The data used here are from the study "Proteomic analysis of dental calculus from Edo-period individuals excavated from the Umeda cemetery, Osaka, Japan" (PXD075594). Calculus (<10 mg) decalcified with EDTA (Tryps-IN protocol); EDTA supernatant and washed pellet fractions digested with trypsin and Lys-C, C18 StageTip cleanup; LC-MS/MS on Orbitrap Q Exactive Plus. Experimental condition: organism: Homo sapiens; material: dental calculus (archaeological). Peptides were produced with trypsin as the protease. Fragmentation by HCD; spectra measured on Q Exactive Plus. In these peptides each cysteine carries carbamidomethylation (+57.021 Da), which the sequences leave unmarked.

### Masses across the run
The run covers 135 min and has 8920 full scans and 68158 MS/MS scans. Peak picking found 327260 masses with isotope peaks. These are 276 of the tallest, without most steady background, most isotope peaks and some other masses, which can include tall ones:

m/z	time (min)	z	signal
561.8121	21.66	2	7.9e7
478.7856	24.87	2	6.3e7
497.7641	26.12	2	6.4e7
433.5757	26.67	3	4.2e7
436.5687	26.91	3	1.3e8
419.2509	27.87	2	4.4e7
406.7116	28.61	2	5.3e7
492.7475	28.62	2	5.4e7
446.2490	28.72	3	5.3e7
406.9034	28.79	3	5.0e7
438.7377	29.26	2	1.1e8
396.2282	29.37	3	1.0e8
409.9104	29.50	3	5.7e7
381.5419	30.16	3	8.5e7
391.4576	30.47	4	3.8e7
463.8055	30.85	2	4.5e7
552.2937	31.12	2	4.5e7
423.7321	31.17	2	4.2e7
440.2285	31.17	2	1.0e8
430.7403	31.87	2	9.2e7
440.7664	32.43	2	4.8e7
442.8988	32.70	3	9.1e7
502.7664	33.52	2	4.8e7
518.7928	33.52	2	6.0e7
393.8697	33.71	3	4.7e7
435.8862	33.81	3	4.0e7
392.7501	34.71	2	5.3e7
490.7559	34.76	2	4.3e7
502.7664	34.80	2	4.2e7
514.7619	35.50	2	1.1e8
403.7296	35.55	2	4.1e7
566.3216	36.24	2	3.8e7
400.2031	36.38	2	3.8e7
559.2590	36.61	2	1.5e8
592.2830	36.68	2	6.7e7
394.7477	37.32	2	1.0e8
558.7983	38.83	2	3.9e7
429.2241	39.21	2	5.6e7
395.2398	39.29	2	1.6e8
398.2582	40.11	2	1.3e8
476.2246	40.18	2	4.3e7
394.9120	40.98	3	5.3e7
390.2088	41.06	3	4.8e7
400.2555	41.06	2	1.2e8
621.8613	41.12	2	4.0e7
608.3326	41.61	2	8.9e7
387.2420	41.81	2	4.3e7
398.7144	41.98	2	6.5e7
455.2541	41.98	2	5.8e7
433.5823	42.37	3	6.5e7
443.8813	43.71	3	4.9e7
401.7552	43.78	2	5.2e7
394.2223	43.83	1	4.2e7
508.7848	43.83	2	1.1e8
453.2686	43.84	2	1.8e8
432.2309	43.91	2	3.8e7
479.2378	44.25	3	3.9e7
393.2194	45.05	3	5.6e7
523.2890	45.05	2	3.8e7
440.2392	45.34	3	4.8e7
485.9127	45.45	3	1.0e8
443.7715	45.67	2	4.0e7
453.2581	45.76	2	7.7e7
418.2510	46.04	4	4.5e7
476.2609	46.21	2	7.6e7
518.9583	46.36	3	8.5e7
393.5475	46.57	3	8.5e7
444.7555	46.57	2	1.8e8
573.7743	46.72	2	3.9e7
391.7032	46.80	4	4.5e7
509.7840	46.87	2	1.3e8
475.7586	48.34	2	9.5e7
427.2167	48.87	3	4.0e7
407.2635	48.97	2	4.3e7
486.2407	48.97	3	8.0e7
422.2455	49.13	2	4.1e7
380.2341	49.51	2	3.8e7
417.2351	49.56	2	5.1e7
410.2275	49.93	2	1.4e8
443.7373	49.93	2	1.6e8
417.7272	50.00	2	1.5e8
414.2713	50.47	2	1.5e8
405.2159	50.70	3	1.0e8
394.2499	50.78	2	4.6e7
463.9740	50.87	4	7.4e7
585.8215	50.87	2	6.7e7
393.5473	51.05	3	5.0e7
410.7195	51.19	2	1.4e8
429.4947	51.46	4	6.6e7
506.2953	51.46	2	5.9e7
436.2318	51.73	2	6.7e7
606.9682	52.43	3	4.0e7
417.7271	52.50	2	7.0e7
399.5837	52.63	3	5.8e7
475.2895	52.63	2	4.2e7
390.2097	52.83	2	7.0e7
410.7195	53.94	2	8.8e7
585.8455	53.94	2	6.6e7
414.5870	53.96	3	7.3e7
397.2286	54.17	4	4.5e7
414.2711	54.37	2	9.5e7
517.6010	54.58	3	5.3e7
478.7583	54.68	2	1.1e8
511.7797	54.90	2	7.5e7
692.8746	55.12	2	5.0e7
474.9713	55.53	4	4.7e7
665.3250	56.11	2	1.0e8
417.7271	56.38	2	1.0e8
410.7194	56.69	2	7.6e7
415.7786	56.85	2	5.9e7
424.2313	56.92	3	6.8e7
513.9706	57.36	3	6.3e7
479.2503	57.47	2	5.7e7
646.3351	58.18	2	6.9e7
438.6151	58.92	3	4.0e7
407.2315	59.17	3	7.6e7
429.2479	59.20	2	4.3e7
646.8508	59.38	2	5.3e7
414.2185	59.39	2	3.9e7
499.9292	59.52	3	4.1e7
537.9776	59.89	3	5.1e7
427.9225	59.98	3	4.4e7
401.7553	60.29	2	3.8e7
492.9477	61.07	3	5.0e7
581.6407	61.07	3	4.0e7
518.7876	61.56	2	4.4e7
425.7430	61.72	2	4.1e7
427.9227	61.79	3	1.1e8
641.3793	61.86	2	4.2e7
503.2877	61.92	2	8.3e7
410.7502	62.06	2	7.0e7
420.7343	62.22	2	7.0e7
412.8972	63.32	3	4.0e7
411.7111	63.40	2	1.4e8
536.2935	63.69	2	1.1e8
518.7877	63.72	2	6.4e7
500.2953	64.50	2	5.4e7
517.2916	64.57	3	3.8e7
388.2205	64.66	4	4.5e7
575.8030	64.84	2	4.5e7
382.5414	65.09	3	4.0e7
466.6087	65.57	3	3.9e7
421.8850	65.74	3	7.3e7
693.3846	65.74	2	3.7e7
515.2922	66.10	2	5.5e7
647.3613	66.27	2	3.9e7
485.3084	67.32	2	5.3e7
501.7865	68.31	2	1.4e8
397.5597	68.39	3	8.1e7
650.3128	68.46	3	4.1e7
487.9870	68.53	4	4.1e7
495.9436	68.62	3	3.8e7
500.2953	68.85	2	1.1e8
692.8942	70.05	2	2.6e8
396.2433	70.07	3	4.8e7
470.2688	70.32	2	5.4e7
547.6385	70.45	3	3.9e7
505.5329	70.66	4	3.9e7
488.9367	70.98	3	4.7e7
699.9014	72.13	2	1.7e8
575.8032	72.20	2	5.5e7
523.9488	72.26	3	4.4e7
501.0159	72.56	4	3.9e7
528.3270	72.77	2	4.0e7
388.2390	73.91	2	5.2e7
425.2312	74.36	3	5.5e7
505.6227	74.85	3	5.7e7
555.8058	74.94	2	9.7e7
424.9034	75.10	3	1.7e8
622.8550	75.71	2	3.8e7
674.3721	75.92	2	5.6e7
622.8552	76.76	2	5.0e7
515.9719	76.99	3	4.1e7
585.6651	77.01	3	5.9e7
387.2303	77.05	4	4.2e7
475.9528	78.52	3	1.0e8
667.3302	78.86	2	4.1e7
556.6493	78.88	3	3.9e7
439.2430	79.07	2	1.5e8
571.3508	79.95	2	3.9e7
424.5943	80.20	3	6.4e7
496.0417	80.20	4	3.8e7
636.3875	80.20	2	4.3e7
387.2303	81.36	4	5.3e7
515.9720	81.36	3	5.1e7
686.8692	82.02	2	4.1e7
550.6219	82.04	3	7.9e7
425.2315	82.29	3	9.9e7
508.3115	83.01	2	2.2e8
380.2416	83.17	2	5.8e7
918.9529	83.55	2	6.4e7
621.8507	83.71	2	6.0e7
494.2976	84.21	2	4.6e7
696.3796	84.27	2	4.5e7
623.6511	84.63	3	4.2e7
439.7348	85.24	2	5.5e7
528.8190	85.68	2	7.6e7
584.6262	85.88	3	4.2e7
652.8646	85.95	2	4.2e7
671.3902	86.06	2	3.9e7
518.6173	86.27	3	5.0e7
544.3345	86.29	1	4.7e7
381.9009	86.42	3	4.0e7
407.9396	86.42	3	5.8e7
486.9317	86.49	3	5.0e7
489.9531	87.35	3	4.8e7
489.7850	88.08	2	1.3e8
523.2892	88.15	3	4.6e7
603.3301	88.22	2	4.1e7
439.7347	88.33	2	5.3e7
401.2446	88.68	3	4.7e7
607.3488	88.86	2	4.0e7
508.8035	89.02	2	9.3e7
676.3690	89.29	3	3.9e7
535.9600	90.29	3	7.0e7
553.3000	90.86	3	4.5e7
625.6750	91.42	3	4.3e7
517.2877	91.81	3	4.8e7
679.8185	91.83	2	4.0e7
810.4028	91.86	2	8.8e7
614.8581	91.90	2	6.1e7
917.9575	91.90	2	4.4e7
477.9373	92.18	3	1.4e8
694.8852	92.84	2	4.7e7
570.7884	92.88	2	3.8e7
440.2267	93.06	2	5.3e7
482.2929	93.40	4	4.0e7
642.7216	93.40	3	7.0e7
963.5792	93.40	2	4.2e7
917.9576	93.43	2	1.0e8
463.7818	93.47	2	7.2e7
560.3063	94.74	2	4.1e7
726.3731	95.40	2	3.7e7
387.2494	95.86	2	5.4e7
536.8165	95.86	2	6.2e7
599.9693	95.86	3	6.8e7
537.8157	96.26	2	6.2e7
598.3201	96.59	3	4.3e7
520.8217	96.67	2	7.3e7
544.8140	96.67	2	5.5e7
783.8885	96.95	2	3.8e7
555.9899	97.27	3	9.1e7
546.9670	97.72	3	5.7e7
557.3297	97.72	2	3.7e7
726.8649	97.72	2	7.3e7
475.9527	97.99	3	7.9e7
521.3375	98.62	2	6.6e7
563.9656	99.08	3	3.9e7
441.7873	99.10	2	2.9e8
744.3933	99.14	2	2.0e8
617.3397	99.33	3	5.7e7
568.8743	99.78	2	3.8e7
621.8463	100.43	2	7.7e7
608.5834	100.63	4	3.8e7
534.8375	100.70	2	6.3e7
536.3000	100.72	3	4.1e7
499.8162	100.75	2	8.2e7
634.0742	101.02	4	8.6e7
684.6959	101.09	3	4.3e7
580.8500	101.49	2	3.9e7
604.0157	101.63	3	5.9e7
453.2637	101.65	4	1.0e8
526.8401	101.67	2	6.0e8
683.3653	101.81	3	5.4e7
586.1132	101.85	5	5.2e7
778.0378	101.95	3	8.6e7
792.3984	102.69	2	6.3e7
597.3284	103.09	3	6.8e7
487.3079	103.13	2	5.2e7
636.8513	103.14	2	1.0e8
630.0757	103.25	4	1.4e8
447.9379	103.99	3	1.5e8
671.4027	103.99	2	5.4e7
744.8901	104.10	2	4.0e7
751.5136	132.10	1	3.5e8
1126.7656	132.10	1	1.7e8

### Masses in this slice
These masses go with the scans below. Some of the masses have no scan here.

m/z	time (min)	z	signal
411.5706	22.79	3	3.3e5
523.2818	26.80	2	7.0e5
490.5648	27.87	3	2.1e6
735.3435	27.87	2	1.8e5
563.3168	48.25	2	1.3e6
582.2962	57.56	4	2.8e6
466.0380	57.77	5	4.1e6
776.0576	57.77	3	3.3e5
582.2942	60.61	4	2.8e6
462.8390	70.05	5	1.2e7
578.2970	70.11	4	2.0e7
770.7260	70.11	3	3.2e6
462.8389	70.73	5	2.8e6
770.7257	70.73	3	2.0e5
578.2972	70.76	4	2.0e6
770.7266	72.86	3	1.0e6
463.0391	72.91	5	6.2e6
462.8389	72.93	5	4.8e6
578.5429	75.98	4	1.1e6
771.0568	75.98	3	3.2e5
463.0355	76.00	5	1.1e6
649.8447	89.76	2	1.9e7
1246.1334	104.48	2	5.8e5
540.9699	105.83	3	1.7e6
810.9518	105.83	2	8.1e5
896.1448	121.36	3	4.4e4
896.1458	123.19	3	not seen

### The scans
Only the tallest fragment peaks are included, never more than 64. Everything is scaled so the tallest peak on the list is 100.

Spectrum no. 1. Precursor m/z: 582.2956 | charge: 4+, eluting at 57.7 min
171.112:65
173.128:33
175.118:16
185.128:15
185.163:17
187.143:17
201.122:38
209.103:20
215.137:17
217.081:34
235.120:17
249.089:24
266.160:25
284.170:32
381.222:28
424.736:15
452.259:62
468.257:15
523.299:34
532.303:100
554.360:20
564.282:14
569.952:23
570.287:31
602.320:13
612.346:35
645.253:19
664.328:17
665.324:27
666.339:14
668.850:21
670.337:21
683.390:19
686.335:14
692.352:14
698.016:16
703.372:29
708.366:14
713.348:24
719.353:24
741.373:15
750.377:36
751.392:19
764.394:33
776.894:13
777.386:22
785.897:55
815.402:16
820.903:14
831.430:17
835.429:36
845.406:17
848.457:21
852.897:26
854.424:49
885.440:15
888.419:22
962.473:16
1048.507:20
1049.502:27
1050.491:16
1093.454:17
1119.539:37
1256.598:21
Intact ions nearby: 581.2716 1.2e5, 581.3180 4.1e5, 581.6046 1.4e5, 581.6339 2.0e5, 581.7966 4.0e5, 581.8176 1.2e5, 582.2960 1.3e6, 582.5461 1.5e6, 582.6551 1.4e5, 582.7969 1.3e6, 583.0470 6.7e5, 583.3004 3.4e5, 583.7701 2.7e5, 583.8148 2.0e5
Annotated peaks: 284.170 is y2, 381.222 is y3, 452.259 is y4, 532.303 is y9^2, 668.850 is y12^2, 750.377 is y13^2, 785.897 is y14^2, 854.424 is y15^2, 569.952 is y15^3, 670.337 is y18^3, 719.353 is y19^3, 171.112 is b2, 266.160 is y2-H2O, 523.299 is y9-H2O^2, 741.373 is y13-H2O^2, 776.894 is y14-H2O^2, 777.386 is y14-NH3^2, 570.287 is y15^3 13C
Peptide candidates:
1. GLM[Oxidation]TTVHAYTGDQRLVDAPHK (very strong, 99%)

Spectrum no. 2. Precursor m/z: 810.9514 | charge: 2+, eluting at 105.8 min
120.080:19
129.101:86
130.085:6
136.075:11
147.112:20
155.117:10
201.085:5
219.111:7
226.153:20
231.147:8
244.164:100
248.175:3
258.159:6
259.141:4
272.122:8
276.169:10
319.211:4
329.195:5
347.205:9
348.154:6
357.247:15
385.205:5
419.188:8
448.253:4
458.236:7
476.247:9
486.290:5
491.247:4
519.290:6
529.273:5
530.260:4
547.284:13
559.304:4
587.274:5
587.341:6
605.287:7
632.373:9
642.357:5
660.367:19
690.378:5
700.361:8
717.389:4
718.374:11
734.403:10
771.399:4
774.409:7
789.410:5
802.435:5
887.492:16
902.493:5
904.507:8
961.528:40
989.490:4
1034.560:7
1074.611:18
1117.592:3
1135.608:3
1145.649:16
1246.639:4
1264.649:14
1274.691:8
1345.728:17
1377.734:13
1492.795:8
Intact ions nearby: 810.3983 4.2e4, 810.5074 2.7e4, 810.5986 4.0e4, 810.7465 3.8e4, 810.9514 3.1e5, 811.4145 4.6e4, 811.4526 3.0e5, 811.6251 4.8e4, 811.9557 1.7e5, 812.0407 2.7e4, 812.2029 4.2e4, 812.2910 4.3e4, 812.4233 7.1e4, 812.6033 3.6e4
Annotated peaks: 147.112 is y1, 244.164 is y2, 357.247 is y3, 486.290 is y4, 587.341 is y5, 734.403 is y6, 904.507 is y8, 961.528 is y9, 1074.611 is y10, 1145.649 is y11, 1274.691 is y12, 1345.728 is y13, 1492.795 is y14, 276.169 is b2, 347.205 is b3, 476.247 is b4, 547.284 is b5, 660.367 is b6, 717.389 is b7, 774.409 is b8, 887.492 is b9, 1034.560 is b10, 1135.608 is b11, 1264.649 is b12, 1377.734 is b13, 129.101 is y1-H2O, 130.085 is y1-NH3, 226.153 is y2-H2O, 258.159 is b2-H2O, 259.141 is b2-NH3, 329.195 is b3-H2O, 458.236 is b4-H2O, 529.273 is b5-H2O, 530.260 is b5-NH3, 642.357 is b6-H2O, 700.361 is b7-NH3, 1117.592 is b11-H2O, 559.304 is b11-H2O^2, 1246.639 is b12-H2O, 248.175 is a2, 319.211 is a3, 448.253 is a4, 519.290 is a5, 632.373 is a6, 802.435 is precursor-NH3^2, 201.085 is int AE, 219.111 is int FA, 272.122 is int AEA, 348.154 is int FAE, 385.205 is int AEAI, 419.188 is int FAEA, 491.247 is int IFTE, 120.080 is imm F
Peptide candidates:
1. KFAEAIGGIFTELPK (very strong, 99%)

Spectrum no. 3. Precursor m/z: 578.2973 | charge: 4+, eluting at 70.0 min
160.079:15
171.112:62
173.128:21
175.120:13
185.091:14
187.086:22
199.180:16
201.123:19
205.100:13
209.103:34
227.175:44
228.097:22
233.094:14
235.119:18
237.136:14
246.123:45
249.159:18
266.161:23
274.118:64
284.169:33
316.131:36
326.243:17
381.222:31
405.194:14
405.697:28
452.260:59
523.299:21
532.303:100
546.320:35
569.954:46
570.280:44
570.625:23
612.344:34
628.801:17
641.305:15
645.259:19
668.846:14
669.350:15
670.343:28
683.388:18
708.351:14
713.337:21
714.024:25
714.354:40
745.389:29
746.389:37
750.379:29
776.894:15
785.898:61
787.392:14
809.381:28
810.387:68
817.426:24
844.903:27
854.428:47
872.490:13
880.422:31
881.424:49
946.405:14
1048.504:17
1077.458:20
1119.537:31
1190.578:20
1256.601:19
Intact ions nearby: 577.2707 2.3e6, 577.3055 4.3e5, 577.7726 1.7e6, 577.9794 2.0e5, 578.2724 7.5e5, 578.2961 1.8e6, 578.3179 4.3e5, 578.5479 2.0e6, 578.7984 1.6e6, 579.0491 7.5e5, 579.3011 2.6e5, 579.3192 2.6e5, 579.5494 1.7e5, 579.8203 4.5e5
Compared with scan 1, the neutral mass is about 15.99 Da lighter. Recurring here: that scan's y4, y9^2, y12^2, y13^2, y14^2, y15^2, y15^3 and y18^3. Shifted by that mass, divided by the ion's charge: scan 1's y19^3 to 714.024.
Annotated peaks: 284.169 is y2, 381.222 is y3, 452.260 is y4, 532.303 is y9^2, 668.846 is y12^2, 750.379 is y13^2, 785.898 is y14^2, 854.428 is y15^2, 569.954 is y15^3, 670.343 is y18^3, 714.024 is y19^3, 171.112 is b2, 266.161 is y2-H2O, 523.299 is y9-H2O^2, 776.894 is y14-H2O^2, 669.350 is y12^2 13C, 714.354 is y19^3 13C
Peptide candidates:
1. GLMTTVHAYTGDQRLVDAPHK (very strong, 99%)

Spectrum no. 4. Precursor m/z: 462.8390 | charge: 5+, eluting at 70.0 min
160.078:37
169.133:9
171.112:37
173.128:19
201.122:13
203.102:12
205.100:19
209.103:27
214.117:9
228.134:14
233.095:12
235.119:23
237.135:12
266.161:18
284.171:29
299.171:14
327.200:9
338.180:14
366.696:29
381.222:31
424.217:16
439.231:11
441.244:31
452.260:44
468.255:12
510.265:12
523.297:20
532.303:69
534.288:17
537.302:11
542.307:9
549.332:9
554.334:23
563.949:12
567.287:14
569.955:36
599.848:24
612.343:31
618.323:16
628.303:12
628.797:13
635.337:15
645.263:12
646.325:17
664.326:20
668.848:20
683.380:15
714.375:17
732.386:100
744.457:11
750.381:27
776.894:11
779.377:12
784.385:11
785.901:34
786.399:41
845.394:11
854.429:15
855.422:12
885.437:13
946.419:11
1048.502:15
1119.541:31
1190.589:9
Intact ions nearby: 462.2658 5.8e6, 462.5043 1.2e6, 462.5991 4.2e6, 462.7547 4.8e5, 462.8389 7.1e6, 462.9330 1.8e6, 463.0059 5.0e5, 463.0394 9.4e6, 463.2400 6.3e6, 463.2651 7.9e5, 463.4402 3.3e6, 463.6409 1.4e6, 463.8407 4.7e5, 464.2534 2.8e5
Same neutral mass as scan 3, at another charge and at about the same time. Shared peaks include scan 3's y3, y4, y9^2, y12^2, y13^2, y14^2, y15^2 and y15^3.
Annotated peaks: 284.171 is y2, 381.222 is y3, 452.260 is y4, 567.287 is y5, 532.303 is y9^2, 618.323 is y11^2, 668.848 is y12^2, 750.381 is y13^2, 785.901 is y14^2, 854.429 is y15^2, 569.955 is y15^3, 171.112 is b2, 266.161 is y2-H2O, 523.297 is y9-H2O^2, 776.894 is y14-H2O^2, 338.180 is int TVH, 439.231 is int TTVH, 786.399 is y14^2 13C
Peptide candidates:
1. GLMTTVHAYTGDQRLVDAPHK (very strong, 99%)
Probable co-eluting peptide: AAALNIVPTSTGAAK, 3+, precursor 462.27. Ions: 214.117 is b3, 327.200 is b4, 441.244 is b5, 534.288 is y6, 635.337 is y7, 732.386 is y8

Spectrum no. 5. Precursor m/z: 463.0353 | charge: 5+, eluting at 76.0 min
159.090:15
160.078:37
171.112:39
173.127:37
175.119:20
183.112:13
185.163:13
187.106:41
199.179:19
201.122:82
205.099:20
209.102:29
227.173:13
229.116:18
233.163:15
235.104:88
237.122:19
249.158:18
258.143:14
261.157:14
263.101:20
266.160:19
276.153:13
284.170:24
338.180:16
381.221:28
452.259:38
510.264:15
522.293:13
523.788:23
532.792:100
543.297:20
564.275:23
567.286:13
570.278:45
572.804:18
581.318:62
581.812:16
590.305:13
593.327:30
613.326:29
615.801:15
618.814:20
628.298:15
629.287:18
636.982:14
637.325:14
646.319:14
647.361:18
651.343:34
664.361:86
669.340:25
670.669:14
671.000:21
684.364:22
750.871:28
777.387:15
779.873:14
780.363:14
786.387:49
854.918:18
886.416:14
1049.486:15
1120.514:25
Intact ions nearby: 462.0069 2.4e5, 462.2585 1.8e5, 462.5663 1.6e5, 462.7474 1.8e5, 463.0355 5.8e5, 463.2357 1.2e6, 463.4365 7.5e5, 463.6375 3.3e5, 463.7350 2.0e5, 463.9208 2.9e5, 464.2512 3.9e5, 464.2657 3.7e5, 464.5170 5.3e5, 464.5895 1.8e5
Compared with scan 3, the neutral mass is about 0.98 Da heavier. Shared peaks include that scan's b2, y2, y3 and y4. Moved by the same mass, divided by the ion's charge: that scan's y9^2 to 532.792, y12^2 to 669.340, y13^2 to 750.871, y14^2 to 786.387, y15^2 to 854.918.
Annotated peaks: 284.170 is y2, 381.221 is y3, 452.259 is y4, 567.286 is y5, 532.792 is y9^2, 590.305 is y10^2, 618.814 is y11^2, 669.340 is y12^2, 750.871 is y13^2, 786.387 is y14^2, 854.918 is y15^2, 570.278 is y15^3, 636.982 is y17^3, 670.669 is y18^3, 171.112 is b2, 266.160 is y2-H2O, 523.788 is y9-H2O^2, 777.387 is y14-H2O^2, 338.180 is int TVH, 671.000 is y18^3 13C
Peptide candidates:
1. GLMTTVHAYTGDQ[Deamidated]RLVDAPHK (strong, 95%)

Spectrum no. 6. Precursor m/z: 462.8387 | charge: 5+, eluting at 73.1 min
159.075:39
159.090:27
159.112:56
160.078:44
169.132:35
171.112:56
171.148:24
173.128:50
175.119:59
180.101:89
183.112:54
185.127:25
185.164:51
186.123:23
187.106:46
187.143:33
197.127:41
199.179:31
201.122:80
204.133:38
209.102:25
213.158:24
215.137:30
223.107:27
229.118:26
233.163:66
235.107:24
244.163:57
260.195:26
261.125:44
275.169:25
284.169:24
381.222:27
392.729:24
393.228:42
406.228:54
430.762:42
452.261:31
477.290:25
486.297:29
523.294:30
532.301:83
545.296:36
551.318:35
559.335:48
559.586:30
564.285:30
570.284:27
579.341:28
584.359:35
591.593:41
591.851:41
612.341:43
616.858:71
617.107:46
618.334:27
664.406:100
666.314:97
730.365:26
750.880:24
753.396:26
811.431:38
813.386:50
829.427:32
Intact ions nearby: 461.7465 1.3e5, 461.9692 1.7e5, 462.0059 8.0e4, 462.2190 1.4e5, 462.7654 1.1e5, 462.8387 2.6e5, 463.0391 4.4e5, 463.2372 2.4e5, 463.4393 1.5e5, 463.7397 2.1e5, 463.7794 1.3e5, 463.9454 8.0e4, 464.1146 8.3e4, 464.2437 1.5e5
The same precursor as scan 4, but 3 min later. Shared peaks include that scan's b2, y2, y3, y4 and y9^2.
Annotated peaks: 284.169 is y2, 381.222 is y3, 452.261 is y4, 532.301 is y9^2, 171.112 is b2, 523.294 is y9-H2O^2
Peptide candidates:
1. GLMTTVHAYTGDQRLVDAPHK (strong, 90%)

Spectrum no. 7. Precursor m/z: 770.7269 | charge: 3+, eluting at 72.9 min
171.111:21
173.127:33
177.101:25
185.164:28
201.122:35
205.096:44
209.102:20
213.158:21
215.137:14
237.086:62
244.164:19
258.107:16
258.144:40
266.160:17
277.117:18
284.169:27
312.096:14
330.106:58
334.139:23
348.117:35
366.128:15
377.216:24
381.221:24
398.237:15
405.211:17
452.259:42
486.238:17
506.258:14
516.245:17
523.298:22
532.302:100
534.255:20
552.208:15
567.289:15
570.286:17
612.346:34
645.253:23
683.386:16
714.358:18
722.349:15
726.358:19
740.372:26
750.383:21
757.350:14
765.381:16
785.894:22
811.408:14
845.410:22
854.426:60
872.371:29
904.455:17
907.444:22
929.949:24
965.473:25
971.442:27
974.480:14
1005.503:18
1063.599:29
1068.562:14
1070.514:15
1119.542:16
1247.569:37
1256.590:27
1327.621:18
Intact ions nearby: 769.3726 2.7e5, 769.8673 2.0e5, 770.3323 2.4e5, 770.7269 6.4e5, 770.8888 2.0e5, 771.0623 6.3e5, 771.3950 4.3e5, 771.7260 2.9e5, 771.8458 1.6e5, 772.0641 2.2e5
Same neutral mass as scan 4, at another charge, but 3 min later. The peaks in common include scan 4's y2, y3, y4, y5, y9^2, y13^2, y14^2 and y15^2.
Annotated peaks: 284.169 is y2, 381.221 is y3, 452.259 is y4, 567.289 is y5, 1063.599 is y9, 532.302 is y9^2, 750.383 is y13^2, 785.894 is y14^2, 854.426 is y15^2, 1070.514 is y19^2, 171.111 is b2, 740.372 is b7, 811.408 is b8, 974.480 is b9, 1247.569 is b12, 929.949 is b17^2, 965.473 is b18^2, 266.160 is y2-H2O, 523.298 is y9-H2O^2, 845.410 is y15-H2O^2, 486.238 is b5-H2O, 722.349 is b7-H2O, 757.350 is b14-H2O^2, 1005.503 is b19-NH3^2, 334.139 is int MTT
Peptide candidates:
1. GLMTTVHAYTGDQRLVDAPHK (very strong, 99%)

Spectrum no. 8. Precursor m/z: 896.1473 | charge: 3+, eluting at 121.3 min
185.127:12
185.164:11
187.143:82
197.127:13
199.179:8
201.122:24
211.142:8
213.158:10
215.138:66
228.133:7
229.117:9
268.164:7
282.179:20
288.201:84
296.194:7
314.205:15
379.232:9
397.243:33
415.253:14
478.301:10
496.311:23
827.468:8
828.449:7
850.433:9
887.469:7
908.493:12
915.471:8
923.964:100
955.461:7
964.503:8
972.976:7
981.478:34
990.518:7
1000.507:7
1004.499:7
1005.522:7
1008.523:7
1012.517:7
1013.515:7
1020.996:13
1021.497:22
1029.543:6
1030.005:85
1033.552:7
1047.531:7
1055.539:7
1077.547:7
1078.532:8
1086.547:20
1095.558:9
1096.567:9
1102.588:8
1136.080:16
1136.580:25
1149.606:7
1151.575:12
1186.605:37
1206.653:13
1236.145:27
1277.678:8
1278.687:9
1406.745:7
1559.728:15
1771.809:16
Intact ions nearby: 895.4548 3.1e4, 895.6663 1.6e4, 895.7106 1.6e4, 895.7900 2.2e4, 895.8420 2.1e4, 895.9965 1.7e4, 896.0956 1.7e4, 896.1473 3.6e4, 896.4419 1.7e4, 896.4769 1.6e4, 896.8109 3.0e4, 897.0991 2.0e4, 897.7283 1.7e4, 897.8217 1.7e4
Annotated peaks: 288.201 is y2, 1008.523 is y8, 1095.558 is y9, 850.433 is y14^2, 923.964 is y15^2, 981.478 is y16^2, 1030.005 is y17^2, 1086.547 is y18^2, 1136.080 is y19^2, 1186.605 is y20^2, 1236.145 is y21^2, 215.138 is b2, 314.205 is b3, 415.253 is b4, 990.518 is y8-H2O, 1077.547 is y9-H2O, 1078.532 is y9-NH3, 1020.996 is y17-H2O^2, 1021.497 is y17-NH3^2, 197.127 is b2-H2O, 296.194 is b3-H2O, 397.243 is b4-H2O, 496.311 is b5-H2O, 187.143 is a2, 185.164 is int IV-CO, 201.122 is int VT, 211.142 is int IP, 213.158 is int IV, 229.117 is int DI, 1096.567 is y9 13C, 1136.580 is y19^2 13C
Peptide candidates:
1. TIVTVIPDFGERYVSTVLYEDIR selected as M+1 (very strong, 99%)

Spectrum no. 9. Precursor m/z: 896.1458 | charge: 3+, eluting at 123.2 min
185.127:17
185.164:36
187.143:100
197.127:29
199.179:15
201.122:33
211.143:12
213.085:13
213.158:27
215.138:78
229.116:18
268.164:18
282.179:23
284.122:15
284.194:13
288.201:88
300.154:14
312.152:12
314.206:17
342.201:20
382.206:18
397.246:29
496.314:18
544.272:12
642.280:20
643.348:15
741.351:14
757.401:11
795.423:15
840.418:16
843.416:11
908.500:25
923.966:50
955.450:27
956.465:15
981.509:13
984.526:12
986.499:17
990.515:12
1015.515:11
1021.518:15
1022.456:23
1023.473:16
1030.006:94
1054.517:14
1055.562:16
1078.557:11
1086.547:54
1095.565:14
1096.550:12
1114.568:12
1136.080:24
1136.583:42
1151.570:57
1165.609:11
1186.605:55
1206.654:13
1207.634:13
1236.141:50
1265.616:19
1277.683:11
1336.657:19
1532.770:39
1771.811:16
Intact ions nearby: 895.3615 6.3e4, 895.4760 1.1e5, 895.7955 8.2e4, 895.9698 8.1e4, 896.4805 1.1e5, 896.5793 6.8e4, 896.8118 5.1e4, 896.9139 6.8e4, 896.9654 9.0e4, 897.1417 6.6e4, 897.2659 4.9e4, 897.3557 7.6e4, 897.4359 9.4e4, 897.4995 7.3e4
Annotated peaks: 288.201 is y2, 1095.565 is y9, 757.401 is y12^2, 923.966 is y15^2, 1030.006 is y17^2, 1086.547 is y18^2, 1136.080 is y19^2, 1186.605 is y20^2, 1236.141 is y21^2, 215.138 is b2, 314.206 is b3, 990.515 is y8-H2O, 197.127 is b2-H2O, 397.246 is b4-H2O, 496.314 is b5-H2O, 187.143 is a2, 185.164 is int IV-CO, 201.122 is int VT, 211.143 is int IP, 213.085 is int PD, 213.158 is int IV, 229.116 is int DI, 1136.583 is y19^2 13C
Peptide candidates:
1. TIVTVIPDFGERYVSTVLYEDIR selected as M+1 (strong, 90%)

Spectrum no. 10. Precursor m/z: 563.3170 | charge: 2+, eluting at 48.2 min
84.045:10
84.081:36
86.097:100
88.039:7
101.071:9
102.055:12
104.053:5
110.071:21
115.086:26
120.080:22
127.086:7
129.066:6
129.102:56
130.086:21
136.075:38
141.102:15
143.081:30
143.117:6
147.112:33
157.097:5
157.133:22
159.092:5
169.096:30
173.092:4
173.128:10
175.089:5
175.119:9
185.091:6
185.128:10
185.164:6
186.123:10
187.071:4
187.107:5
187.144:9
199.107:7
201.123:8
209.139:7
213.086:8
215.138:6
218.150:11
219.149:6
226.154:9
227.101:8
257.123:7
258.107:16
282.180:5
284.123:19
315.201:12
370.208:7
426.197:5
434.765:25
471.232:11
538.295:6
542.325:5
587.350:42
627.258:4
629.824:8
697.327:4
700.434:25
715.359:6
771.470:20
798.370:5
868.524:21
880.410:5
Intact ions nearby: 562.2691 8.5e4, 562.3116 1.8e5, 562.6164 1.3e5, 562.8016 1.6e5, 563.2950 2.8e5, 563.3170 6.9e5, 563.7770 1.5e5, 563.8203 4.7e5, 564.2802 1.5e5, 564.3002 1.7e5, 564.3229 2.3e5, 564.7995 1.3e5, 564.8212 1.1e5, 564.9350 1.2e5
Annotated peaks: 147.112 is y1, 218.150 is y2, 587.350 is y6, 700.434 is y7, 771.470 is y8, 868.524 is y9, 434.765 is y9^2, 143.081 is b2, 258.107 is b3, 426.197 is b5, 129.102 is y1-H2O, 130.086 is y1-NH3, 201.123 is y2-NH3, 115.086 is a2, 129.066 is int GA, 141.102 is int PA-CO, 157.133 is int AI-CO, 169.096 is int PA, 185.091 is int DP-CO, 185.128 is int AI, 187.071 is int AD, 213.086 is int DP, 257.123 is int GAQ, 282.180 is int PAI, 284.123 is int ADP, 370.208 is int IGAQ, 538.295 is int PAIGAQ, 84.045 is imm Q-NH3, 84.081 is imm K-NH3, 86.097 is imm L/I, 88.039 is imm D, 101.071 is imm Q
Peptide candidates:
1. AADPAIGAQIAK (very strong, 99%)

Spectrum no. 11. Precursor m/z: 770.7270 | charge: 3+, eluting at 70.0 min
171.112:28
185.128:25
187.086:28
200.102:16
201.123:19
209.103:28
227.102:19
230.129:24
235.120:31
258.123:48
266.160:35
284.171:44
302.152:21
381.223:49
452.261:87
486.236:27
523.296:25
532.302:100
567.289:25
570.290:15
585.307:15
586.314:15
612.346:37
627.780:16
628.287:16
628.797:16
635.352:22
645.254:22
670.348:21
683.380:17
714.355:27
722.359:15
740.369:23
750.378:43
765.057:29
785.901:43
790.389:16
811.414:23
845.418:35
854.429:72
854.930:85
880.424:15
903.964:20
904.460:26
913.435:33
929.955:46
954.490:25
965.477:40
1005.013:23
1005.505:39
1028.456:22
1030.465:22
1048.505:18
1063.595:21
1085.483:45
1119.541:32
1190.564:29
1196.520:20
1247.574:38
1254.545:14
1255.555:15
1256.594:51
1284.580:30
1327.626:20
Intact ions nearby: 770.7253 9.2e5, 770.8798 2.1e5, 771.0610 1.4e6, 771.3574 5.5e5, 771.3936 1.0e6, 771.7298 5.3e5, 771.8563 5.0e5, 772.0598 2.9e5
The same precursor as scan 7, but 3 min earlier. Shared peaks include scan 7's y3, y4, y5, y9, y9^2, y13^2, y14^2 and y15^2.
Annotated peaks: 284.171 is y2, 381.223 is y3, 452.261 is y4, 567.289 is y5, 1063.595 is y9, 532.302 is y9^2, 750.378 is y13^2, 785.901 is y14^2, 854.429 is y15^2, 903.964 is y16^2, 954.490 is y17^2, 1005.013 is y18^2, 171.112 is b2, 302.152 is b3, 740.369 is b7, 811.414 is b8, 1247.574 is b12, 929.955 is b17^2, 965.477 is b18^2, 266.160 is y2-H2O, 523.296 is y9-H2O^2, 845.418 is y15-H2O^2, 486.236 is b5-H2O, 585.307 is b6-H2O, 722.359 is b7-H2O, 765.057 is precursor-NH3^3, 201.123 is int TV, 209.103 is int HA, 235.120 is int PH, 854.930 is y15^2 13C, 904.460 is y16^2 13C
Peptide candidates:
1. GLMTTVHAYTGDQRLVDAPHK (very strong, 99%)

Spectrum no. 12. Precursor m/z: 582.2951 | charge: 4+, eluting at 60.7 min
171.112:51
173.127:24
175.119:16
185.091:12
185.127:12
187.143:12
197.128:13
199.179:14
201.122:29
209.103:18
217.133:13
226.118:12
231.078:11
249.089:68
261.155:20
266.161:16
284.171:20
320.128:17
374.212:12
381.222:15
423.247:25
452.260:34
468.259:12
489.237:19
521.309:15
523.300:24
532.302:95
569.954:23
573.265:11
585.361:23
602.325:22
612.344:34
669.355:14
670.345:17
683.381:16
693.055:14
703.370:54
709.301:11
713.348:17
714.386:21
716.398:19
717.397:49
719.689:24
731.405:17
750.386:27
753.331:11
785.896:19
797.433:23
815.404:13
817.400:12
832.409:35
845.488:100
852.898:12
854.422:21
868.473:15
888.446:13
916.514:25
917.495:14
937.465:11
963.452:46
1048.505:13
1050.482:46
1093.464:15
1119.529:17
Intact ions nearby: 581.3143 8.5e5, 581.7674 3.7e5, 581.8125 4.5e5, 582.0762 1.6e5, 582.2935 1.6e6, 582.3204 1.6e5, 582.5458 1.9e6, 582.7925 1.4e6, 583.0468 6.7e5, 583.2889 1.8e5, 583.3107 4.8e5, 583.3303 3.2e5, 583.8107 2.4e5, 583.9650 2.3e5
The same precursor as scan 1, but 3 min later. Recurring here: scan 1's y3, y4, y9^2, y13^2, y14^2, y15^2, y15^3 and y18^3.
Annotated peaks: 284.171 is y2, 381.222 is y3, 452.260 is y4, 532.302 is y9^2, 750.386 is y13^2, 785.896 is y14^2, 854.422 is y15^2, 569.954 is y15^3, 670.345 is y18^3, 171.112 is b2, 266.161 is y2-H2O, 523.300 is y9-H2O^2
Peptide candidates:
1. GLM[Oxidation]TTVHAYTGDQRLVDAPHK (strong, 90%)
Probable co-eluting peptide: M[Oxidation]TAPQVFIGGK, 2+, precursor 582.81. Ions: 249.089 is b2, 261.155 is y3, 320.128 is b3, 521.309 is y5, 845.488 is y8

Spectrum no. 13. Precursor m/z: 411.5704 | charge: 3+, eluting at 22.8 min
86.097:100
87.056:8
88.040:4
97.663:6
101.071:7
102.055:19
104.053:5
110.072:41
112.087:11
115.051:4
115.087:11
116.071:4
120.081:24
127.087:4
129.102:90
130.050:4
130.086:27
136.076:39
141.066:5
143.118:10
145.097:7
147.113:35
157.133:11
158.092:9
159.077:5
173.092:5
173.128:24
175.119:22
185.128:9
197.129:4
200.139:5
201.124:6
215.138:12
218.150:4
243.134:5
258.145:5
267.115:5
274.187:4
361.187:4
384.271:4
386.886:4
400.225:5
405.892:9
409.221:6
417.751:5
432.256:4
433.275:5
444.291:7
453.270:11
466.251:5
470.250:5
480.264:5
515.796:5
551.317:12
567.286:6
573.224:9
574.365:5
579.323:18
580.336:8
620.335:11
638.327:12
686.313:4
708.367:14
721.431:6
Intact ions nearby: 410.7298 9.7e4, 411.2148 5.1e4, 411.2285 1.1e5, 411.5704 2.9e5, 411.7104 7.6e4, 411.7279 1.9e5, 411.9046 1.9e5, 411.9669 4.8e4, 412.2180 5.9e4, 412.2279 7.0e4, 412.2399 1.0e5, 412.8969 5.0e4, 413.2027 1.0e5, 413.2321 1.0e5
Annotated peaks: 175.119 is y1, 274.187 is y2, 444.291 is y4, 417.751 is y7^2, 453.270 is y8^2, 115.051 is b2, 470.250 is b6, 480.264 is b10^2, 158.092 is y1-NH3, 551.317 is y10-NH3^2, 87.056 is a2, 405.892 is precursor-NH3^3, 86.097 is imm L/I, 112.087 is imm R-NH3, 136.076 is imm Y
Peptide candidates:
1. GGGRAAYRGLVR (strong, 90%)

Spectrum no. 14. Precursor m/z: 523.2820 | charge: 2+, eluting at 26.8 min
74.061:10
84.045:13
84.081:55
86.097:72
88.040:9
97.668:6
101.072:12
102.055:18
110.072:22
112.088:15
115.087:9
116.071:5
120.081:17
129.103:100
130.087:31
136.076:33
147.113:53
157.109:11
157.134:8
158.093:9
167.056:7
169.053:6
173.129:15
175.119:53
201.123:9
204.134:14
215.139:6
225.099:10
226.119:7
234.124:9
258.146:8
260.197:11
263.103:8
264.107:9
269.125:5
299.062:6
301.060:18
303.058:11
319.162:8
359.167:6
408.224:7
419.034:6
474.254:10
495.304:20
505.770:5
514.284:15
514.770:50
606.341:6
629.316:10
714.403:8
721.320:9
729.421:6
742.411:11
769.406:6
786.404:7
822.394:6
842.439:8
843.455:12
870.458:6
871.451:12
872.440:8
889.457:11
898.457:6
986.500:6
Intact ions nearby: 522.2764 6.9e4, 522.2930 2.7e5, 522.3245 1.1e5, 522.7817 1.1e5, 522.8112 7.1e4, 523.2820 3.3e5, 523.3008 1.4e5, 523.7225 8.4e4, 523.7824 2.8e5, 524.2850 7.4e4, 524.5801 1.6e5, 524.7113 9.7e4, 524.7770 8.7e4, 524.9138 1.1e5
Annotated peaks: 175.119 is y1, 729.421 is y7, 889.457 is y8, 258.146 is b4^2, 629.316 is b6, 742.411 is b7, 871.451 is b8, 157.109 is y1-H2O, 158.093 is y1-NH3, 872.440 is y8-NH3, 843.455 is a8, 514.284 is precursor-H2O^2, 514.770 is precursor-NH3^2, 84.045 is imm E-H2O, 86.097 is imm L/I, 102.055 is imm E, 112.088 is imm R-NH3
Peptide candidates:
1. RCVVGGIER (strong, 85%)
2. another sequence or form (very weak, 15%)

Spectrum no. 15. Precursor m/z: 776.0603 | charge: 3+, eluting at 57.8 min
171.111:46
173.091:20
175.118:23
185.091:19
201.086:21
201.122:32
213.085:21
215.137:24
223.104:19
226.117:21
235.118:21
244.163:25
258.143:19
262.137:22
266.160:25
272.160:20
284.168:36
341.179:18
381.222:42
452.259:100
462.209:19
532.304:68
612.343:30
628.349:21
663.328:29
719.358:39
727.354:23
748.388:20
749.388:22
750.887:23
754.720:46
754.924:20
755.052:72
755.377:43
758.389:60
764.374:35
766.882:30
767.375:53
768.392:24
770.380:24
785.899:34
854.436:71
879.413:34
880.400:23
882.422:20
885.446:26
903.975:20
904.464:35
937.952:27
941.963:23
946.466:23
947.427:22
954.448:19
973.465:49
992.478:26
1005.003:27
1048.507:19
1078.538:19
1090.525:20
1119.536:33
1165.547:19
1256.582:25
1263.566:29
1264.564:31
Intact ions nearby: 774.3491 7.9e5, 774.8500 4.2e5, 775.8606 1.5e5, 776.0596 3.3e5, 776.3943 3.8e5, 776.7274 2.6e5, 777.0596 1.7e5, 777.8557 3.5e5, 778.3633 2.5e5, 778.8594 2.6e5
Same neutral mass as scan 1, in a different charge state and at about the same time. The peaks in common include that scan's b2, y2, y3, y4, y9^2, y14^2, y15^2 and y19^3.
Annotated peaks: 284.168 is y2, 381.222 is y3, 452.259 is y4, 532.304 is y9^2, 785.899 is y14^2, 854.436 is y15^2, 903.975 is y16^2, 1005.003 is y18^2, 1078.538 is y19^2, 719.358 is y19^3, 171.111 is b2, 1263.566 is b12, 937.952 is b17^2, 973.465 is b18^2, 1090.525 is b20^2, 266.160 is y2-H2O, 754.720 is precursor-CH4SO^3, 770.380 is precursor-NH3^3, 755.052 is precursor-CH4SO^3 13C, 1264.564 is b12 13C
Peptide candidates:
1. GLM[Oxidation]TTVHAYTGDQRLVDAPHK (very strong, 99%)

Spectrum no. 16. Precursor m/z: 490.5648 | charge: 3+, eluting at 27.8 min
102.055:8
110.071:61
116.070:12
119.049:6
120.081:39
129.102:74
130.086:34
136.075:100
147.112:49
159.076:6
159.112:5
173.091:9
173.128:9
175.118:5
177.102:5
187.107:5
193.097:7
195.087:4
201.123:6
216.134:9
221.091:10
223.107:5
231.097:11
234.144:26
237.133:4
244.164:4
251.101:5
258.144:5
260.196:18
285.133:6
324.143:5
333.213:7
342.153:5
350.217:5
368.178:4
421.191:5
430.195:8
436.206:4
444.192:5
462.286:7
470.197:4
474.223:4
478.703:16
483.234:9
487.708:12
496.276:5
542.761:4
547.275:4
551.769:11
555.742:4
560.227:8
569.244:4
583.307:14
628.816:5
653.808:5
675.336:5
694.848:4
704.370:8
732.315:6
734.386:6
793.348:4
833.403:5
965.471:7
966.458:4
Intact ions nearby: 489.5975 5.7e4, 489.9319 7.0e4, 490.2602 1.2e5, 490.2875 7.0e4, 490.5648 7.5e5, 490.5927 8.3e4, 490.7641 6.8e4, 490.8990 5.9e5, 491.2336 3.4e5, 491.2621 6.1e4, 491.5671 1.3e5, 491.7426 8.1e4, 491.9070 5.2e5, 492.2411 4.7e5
Annotated peaks: 147.112 is y1, 234.144 is y2, 333.213 is y3, 496.276 is y4, 583.307 is y5, 965.471 is y9, 483.234 is y9^2, 551.769 is y10^2, 368.178 is y10^3, 653.808 is y12^2, 436.206 is y12^3, 221.091 is b2, 444.192 is b8^2, 487.708 is b9^2, 569.244 is b10^2, 129.102 is y1-H2O, 130.086 is y1-NH3, 216.134 is y2-H2O, 542.761 is y10-H2O^2, 732.315 is b7-H2O, 478.703 is b9-H2O^2, 193.097 is a2, 159.076 is int GT, 159.112 is int VS-CO, 187.107 is int VS, 195.087 is int HG, 223.107 is int SY-CO, 251.101 is int SY, 285.133 is int FH, 342.153 is int GFH, 110.071 is imm H, 120.081 is imm F, 136.075 is imm Y
Peptide candidates:
1. YGFHGTSHSYVSK (very strong, 99%)

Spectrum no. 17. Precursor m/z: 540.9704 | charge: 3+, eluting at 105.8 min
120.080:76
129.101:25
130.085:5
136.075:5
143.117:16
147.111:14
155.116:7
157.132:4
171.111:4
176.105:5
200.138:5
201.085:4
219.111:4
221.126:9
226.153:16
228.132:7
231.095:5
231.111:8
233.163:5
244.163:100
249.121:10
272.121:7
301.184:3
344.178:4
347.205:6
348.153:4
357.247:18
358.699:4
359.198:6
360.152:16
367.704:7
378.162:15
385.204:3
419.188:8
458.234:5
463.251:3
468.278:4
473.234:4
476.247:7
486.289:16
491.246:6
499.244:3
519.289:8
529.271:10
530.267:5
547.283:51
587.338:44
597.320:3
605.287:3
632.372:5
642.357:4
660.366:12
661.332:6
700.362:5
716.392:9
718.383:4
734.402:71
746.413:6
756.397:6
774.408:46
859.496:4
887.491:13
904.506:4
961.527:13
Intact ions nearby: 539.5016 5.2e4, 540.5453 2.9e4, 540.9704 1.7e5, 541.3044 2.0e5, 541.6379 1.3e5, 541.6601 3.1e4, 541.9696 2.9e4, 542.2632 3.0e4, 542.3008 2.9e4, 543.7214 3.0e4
Same neutral mass as scan 2, in a different charge state and at about the same time. Recurring here: that scan's y1, y2, y3, y4, y5, y6, y8 and y9.
Annotated peaks: 147.111 is y1, 244.163 is y2, 357.247 is y3, 486.289 is y4, 587.338 is y5, 734.402 is y6, 367.704 is y6^2, 904.506 is y8, 961.527 is y9, 347.205 is b3, 476.247 is b4, 547.283 is b5, 660.366 is b6, 359.198 is b7^2, 774.408 is b8, 887.491 is b9, 129.101 is y1-H2O, 130.085 is y1-NH3, 226.153 is y2-H2O, 468.278 is y4-H2O, 716.392 is y6-H2O, 358.699 is y6-H2O^2, 458.234 is b4-H2O, 529.271 is b5-H2O, 642.357 is b6-H2O, 700.362 is b7-NH3, 756.397 is b8-H2O, 519.289 is a5, 632.372 is a6, 746.413 is a8, 859.496 is a9, 143.117 is int IG-CO, 171.111 is int IG, 201.085 is int AE, 219.111 is int FA, 221.126 is int FT-CO, 228.132 is int IGG, 231.095 is int TE, 231.111 is int FT-H2O, 249.121 is int FT, 272.121 is int AEA, 344.178 is int TEL, 348.153 is int FAE, 360.152 is int FTE-H2O, 378.162 is int FTE, 385.204 is int AEAI, 419.188 is int FAEA, 491.246 is int IFTE, 120.080 is imm F
Peptide candidates:
1. KFAEAIGGIFTELPK (very strong, 99%)

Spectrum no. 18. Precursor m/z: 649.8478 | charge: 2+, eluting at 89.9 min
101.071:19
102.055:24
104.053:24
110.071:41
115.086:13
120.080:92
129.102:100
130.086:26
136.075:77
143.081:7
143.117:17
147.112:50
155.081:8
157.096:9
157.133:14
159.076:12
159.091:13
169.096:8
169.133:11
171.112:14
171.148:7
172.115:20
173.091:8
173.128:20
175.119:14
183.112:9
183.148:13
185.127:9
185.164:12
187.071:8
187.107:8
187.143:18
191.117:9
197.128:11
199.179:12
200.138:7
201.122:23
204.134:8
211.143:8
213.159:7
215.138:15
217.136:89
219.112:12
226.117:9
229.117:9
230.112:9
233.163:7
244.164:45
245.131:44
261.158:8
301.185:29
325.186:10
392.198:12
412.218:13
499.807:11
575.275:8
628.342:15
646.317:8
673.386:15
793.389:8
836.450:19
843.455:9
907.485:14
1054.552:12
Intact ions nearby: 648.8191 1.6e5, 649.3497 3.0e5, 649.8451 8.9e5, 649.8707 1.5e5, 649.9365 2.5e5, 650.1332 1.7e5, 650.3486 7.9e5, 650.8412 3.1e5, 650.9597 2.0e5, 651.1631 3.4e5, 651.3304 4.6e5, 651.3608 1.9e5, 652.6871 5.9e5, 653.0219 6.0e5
Annotated peaks: 147.112 is y1, 244.164 is y2, 673.386 is y7, 836.450 is y8, 907.485 is y9, 1054.552 is y10, 245.131 is b2, 392.198 is b3, 129.102 is y1-H2O, 130.086 is y1-NH3, 217.136 is a2, 115.086 is int AA-CO, 143.081 is int AA, 155.081 is int AT-H2O, 159.076 is int SA, 169.133 is int VP-CO, 173.091 is int AT, 173.128 is int TV-CO, 183.112 is int TV-H2O, 191.117 is int FA-CO, 197.128 is int VP, 201.122 is int TV, 219.112 is int FA, 230.112 is int SAA, 233.163 is int LF-CO, 261.158 is int LF, 104.053 is imm M, 120.080 is imm F, 136.075 is imm Y
Peptide candidates:
1. MLFAYSAATVPK (strong, 90%)

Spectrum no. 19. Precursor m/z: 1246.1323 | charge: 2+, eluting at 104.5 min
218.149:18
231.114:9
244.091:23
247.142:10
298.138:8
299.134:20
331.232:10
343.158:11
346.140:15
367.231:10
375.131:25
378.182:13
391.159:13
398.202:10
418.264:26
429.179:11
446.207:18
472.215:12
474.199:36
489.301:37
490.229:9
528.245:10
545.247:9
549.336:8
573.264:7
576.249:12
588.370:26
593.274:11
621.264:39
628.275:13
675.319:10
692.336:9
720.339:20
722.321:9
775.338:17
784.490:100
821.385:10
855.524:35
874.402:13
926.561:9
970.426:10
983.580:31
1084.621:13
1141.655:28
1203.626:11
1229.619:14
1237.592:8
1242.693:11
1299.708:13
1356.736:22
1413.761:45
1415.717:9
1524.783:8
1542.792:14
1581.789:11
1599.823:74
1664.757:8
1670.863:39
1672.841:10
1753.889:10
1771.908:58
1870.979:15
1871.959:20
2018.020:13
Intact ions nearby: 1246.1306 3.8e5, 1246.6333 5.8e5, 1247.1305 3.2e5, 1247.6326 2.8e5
Annotated peaks: 218.149 is y2, 331.232 is y3, 418.264 is y4, 489.301 is y5, 588.370 is y6, 784.490 is y8, 855.524 is y9, 926.561 is y10, 983.580 is y11, 1084.621 is y12, 1141.655 is y13, 1242.693 is y14, 1299.708 is y15, 1356.736 is y16, 1413.761 is y17, 1542.792 is y18, 1599.823 is y19, 1670.863 is y20, 1771.908 is y21, 1870.979 is y22, 2018.020 is y23, 244.091 is b3, 375.131 is b4, 474.199 is b5, 621.264 is b6, 720.339 is b7, 821.385 is b8, 1524.783 is y18-H2O, 1753.889 is y21-H2O, 874.402 is b9-H2O, 446.207 is a5, 593.274 is a6, 692.336 is a7, 1237.592 is precursor-NH3^2, 231.114 is int MV, 247.142 is int VF, 346.140 is int DMV, 367.231 is int APVV, 378.182 is int MVF
Peptide candidates:
1. GADMVFVTAGEGGGTGTGAAPVVASIAK (very strong, 99%)

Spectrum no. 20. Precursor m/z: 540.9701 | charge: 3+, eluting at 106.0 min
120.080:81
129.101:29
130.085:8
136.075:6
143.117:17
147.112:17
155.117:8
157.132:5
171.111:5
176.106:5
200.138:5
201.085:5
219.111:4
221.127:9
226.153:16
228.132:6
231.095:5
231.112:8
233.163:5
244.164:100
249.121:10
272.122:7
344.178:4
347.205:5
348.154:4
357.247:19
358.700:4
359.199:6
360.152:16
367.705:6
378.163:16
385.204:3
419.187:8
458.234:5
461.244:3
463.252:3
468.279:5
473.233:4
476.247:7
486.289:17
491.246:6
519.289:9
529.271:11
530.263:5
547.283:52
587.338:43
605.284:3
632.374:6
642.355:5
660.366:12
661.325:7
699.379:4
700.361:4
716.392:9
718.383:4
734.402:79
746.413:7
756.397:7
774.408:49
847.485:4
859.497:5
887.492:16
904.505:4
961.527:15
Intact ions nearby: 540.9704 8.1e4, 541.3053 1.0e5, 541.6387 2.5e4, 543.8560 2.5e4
The same neutral mass as scan 2, in a different charge state and at about the same time. The peaks in common include that scan's y1, y2, y3, y4, y5, y6, y8 and y9.
Annotated peaks: 147.112 is y1, 244.164 is y2, 357.247 is y3, 486.289 is y4, 587.338 is y5, 734.402 is y6, 367.705 is y6^2, 847.485 is y7, 904.505 is y8, 961.527 is y9, 347.205 is b3, 476.247 is b4, 547.283 is b5, 660.366 is b6, 359.199 is b7^2, 774.408 is b8, 887.492 is b9, 129.101 is y1-H2O, 130.085 is y1-NH3, 226.153 is y2-H2O, 468.279 is y4-H2O, 716.392 is y6-H2O, 358.700 is y6-H2O^2, 458.234 is b4-H2O, 529.271 is b5-H2O, 642.355 is b6-H2O, 699.379 is b7-H2O, 700.361 is b7-NH3, 756.397 is b8-H2O, 519.289 is a5, 632.374 is a6, 746.413 is a8, 859.497 is a9, 143.117 is int IG-CO, 171.111 is int IG, 201.085 is int AE, 219.111 is int FA, 221.127 is int FT-CO, 228.132 is int IGG, 231.095 is int TE, 231.112 is int FT-H2O, 249.121 is int FT, 272.122 is int AEA, 344.178 is int TEL, 348.154 is int FAE, 360.152 is int FTE-H2O, 378.163 is int FTE, 385.204 is int AEAI, 419.187 is int FAEA, 491.246 is int IFTE, 120.080 is imm F
Peptide candidates:
1. KFAEAIGGIFTELPK (very strong, 99%)

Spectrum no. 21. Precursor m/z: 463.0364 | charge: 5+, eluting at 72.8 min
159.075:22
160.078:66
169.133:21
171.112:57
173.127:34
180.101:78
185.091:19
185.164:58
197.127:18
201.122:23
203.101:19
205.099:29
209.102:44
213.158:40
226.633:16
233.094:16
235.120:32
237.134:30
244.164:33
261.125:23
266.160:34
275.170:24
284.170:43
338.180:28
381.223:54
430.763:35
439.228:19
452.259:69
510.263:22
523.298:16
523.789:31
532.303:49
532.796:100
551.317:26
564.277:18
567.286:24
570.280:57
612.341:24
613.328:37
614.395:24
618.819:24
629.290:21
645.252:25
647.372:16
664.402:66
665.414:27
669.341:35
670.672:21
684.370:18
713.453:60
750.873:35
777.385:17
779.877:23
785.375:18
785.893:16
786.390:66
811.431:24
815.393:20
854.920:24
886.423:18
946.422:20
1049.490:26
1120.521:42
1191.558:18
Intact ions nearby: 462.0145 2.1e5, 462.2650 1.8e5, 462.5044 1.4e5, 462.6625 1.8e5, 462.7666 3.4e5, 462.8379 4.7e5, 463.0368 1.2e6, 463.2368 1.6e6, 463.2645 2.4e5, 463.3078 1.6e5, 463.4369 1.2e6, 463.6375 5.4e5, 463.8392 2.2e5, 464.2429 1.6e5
Same precursor as scan 5, but 3 min earlier. The peaks in common include that scan's y9^2, y11^2, y12^2, y13^2, y14^2, y15^2, y15^3 and y18^3.
Annotated peaks: 284.170 is y2, 381.223 is y3, 452.259 is y4, 226.633 is y4^2, 567.286 is y5, 532.796 is y9^2, 618.819 is y11^2, 669.341 is y12^2, 750.873 is y13^2, 786.390 is y14^2, 854.920 is y15^2, 570.280 is y15^3, 670.672 is y18^3, 171.112 is b2, 266.160 is y2-H2O, 523.789 is y9-H2O^2, 777.385 is y14-H2O^2, 338.180 is int TVH, 439.228 is int TTVH
Peptide candidates:
1. GLMTTVHAYTGDQ[Deamidated]RLVDAPHK (strong, 90%)

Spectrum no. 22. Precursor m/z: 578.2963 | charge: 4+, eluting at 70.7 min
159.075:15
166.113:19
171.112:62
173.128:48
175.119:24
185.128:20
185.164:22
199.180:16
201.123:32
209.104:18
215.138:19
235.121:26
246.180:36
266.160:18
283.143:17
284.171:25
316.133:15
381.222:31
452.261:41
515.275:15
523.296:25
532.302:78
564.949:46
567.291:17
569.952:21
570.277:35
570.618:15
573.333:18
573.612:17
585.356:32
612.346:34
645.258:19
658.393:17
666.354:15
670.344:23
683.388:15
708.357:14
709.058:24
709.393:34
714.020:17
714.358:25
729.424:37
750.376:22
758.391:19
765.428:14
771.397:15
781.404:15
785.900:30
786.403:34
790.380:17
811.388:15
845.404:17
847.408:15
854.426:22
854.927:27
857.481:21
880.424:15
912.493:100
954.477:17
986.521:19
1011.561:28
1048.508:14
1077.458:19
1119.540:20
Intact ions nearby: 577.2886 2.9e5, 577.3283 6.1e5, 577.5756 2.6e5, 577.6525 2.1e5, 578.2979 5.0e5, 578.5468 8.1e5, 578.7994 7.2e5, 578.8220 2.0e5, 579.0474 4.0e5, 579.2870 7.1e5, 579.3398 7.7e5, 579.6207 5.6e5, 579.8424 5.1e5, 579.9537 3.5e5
Same neutral mass as scan 6, at another charge, but 2 min earlier. Recurring here: scan 6's b2, y2, y3, y4 and y9^2.
Annotated peaks: 284.171 is y2, 381.222 is y3, 452.261 is y4, 567.291 is y5, 666.354 is y6, 532.302 is y9^2, 750.376 is y13^2, 785.900 is y14^2, 854.426 is y15^2, 569.952 is y15^3, 954.477 is y17^2, 670.344 is y18^3, 714.020 is y19^3, 171.112 is b2, 266.160 is y2-H2O, 523.296 is y9-H2O^2, 714.358 is y19^3 13C, 786.403 is y14^2 13C, 854.927 is y15^2 13C
Peptide candidates:
1. GLMTTVHAYTGDQRLVDAPHK (very strong, 99%)

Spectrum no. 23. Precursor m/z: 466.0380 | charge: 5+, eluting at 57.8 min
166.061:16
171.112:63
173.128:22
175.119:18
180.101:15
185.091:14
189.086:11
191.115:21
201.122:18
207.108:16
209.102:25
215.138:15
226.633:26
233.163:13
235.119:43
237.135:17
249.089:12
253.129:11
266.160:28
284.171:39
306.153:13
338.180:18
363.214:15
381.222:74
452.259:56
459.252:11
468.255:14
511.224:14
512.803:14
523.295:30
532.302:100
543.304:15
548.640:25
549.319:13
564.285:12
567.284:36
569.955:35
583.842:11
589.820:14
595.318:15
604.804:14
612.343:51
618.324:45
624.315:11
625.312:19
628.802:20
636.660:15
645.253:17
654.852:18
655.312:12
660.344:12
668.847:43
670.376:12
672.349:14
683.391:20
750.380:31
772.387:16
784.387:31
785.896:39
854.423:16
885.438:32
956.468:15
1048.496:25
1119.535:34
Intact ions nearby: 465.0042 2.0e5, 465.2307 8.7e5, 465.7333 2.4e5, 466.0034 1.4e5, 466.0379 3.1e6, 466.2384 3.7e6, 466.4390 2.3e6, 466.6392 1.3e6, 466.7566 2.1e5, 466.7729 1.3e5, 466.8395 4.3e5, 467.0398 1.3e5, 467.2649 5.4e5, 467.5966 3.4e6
The same neutral mass as scan 1, at another charge and at about the same time. The peaks in common include that scan's y3, y4, y9^2, y12^2, y13^2, y14^2, y15^2 and y15^3.
Annotated peaks: 284.171 is y2, 381.222 is y3, 191.115 is y3^2, 452.259 is y4, 226.633 is y4^2, 567.284 is y5, 532.302 is y9^2, 589.820 is y10^2, 618.324 is y11^2, 668.847 is y12^2, 750.380 is y13^2, 785.896 is y14^2, 854.423 is y15^2, 569.955 is y15^3, 636.660 is y17^3, 171.112 is b2, 266.160 is y2-H2O, 363.214 is y3-H2O, 523.295 is y9-H2O^2, 173.128 is int TV-CO, 201.122 is int TV, 209.102 is int HA, 235.119 is int PH, 237.135 is int VH, 249.089 is int M[Oxidation]T, 306.153 is int APH, 338.180 is int TVH
Peptide candidates:
1. GLM[Oxidation]TTVHAYTGDQRLVDAPHK (very strong, 99%)

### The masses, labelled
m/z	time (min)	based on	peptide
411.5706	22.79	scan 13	GGGRAAYRGLVR
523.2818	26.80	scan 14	RCVVGGIER
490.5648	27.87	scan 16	YGFHGTSHSYVSK
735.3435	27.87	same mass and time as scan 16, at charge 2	YGFHGTSHSYVSK
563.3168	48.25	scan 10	AADPAIGAQIAK
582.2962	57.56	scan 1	GLM[Oxidation]TTVHAYTGDQRLVDAPHK
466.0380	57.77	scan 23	GLM[Oxidation]TTVHAYTGDQRLVDAPHK
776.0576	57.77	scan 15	GLM[Oxidation]TTVHAYTGDQRLVDAPHK
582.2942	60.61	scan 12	GLM[Oxidation]TTVHAYTGDQRLVDAPHK
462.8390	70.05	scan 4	GLMTTVHAYTGDQRLVDAPHK
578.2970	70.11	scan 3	GLMTTVHAYTGDQRLVDAPHK
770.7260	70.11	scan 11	GLMTTVHAYTGDQRLVDAPHK
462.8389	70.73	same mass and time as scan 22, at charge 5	GLMTTVHAYTGDQRLVDAPHK
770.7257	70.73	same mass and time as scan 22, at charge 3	GLMTTVHAYTGDQRLVDAPHK
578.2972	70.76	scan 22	GLMTTVHAYTGDQRLVDAPHK
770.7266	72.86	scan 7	GLMTTVHAYTGDQRLVDAPHK
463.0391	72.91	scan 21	GLMTTVHAYTGDQ[Deamidated]RLVDAPHK
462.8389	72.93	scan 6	GLMTTVHAYTGDQRLVDAPHK
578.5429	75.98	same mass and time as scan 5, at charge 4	GLMTTVHAYTGDQ[Deamidated]RLVDAPHK
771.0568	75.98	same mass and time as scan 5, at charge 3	GLMTTVHAYTGDQ[Deamidated]RLVDAPHK
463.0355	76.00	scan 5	GLMTTVHAYTGDQ[Deamidated]RLVDAPHK
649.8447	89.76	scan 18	MLFAYSAATVPK
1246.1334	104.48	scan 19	GADMVFVTAGEGGGTGTGAAPVVASIAK
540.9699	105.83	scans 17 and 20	KFAEAIGGIFTELPK
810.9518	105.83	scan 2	KFAEAIGGIFTELPK
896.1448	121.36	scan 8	TIVTVIPDFGERYVSTVLYEDIR selected as M+1
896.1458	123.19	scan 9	TIVTVIPDFGERYVSTVLYEDIR selected as M+1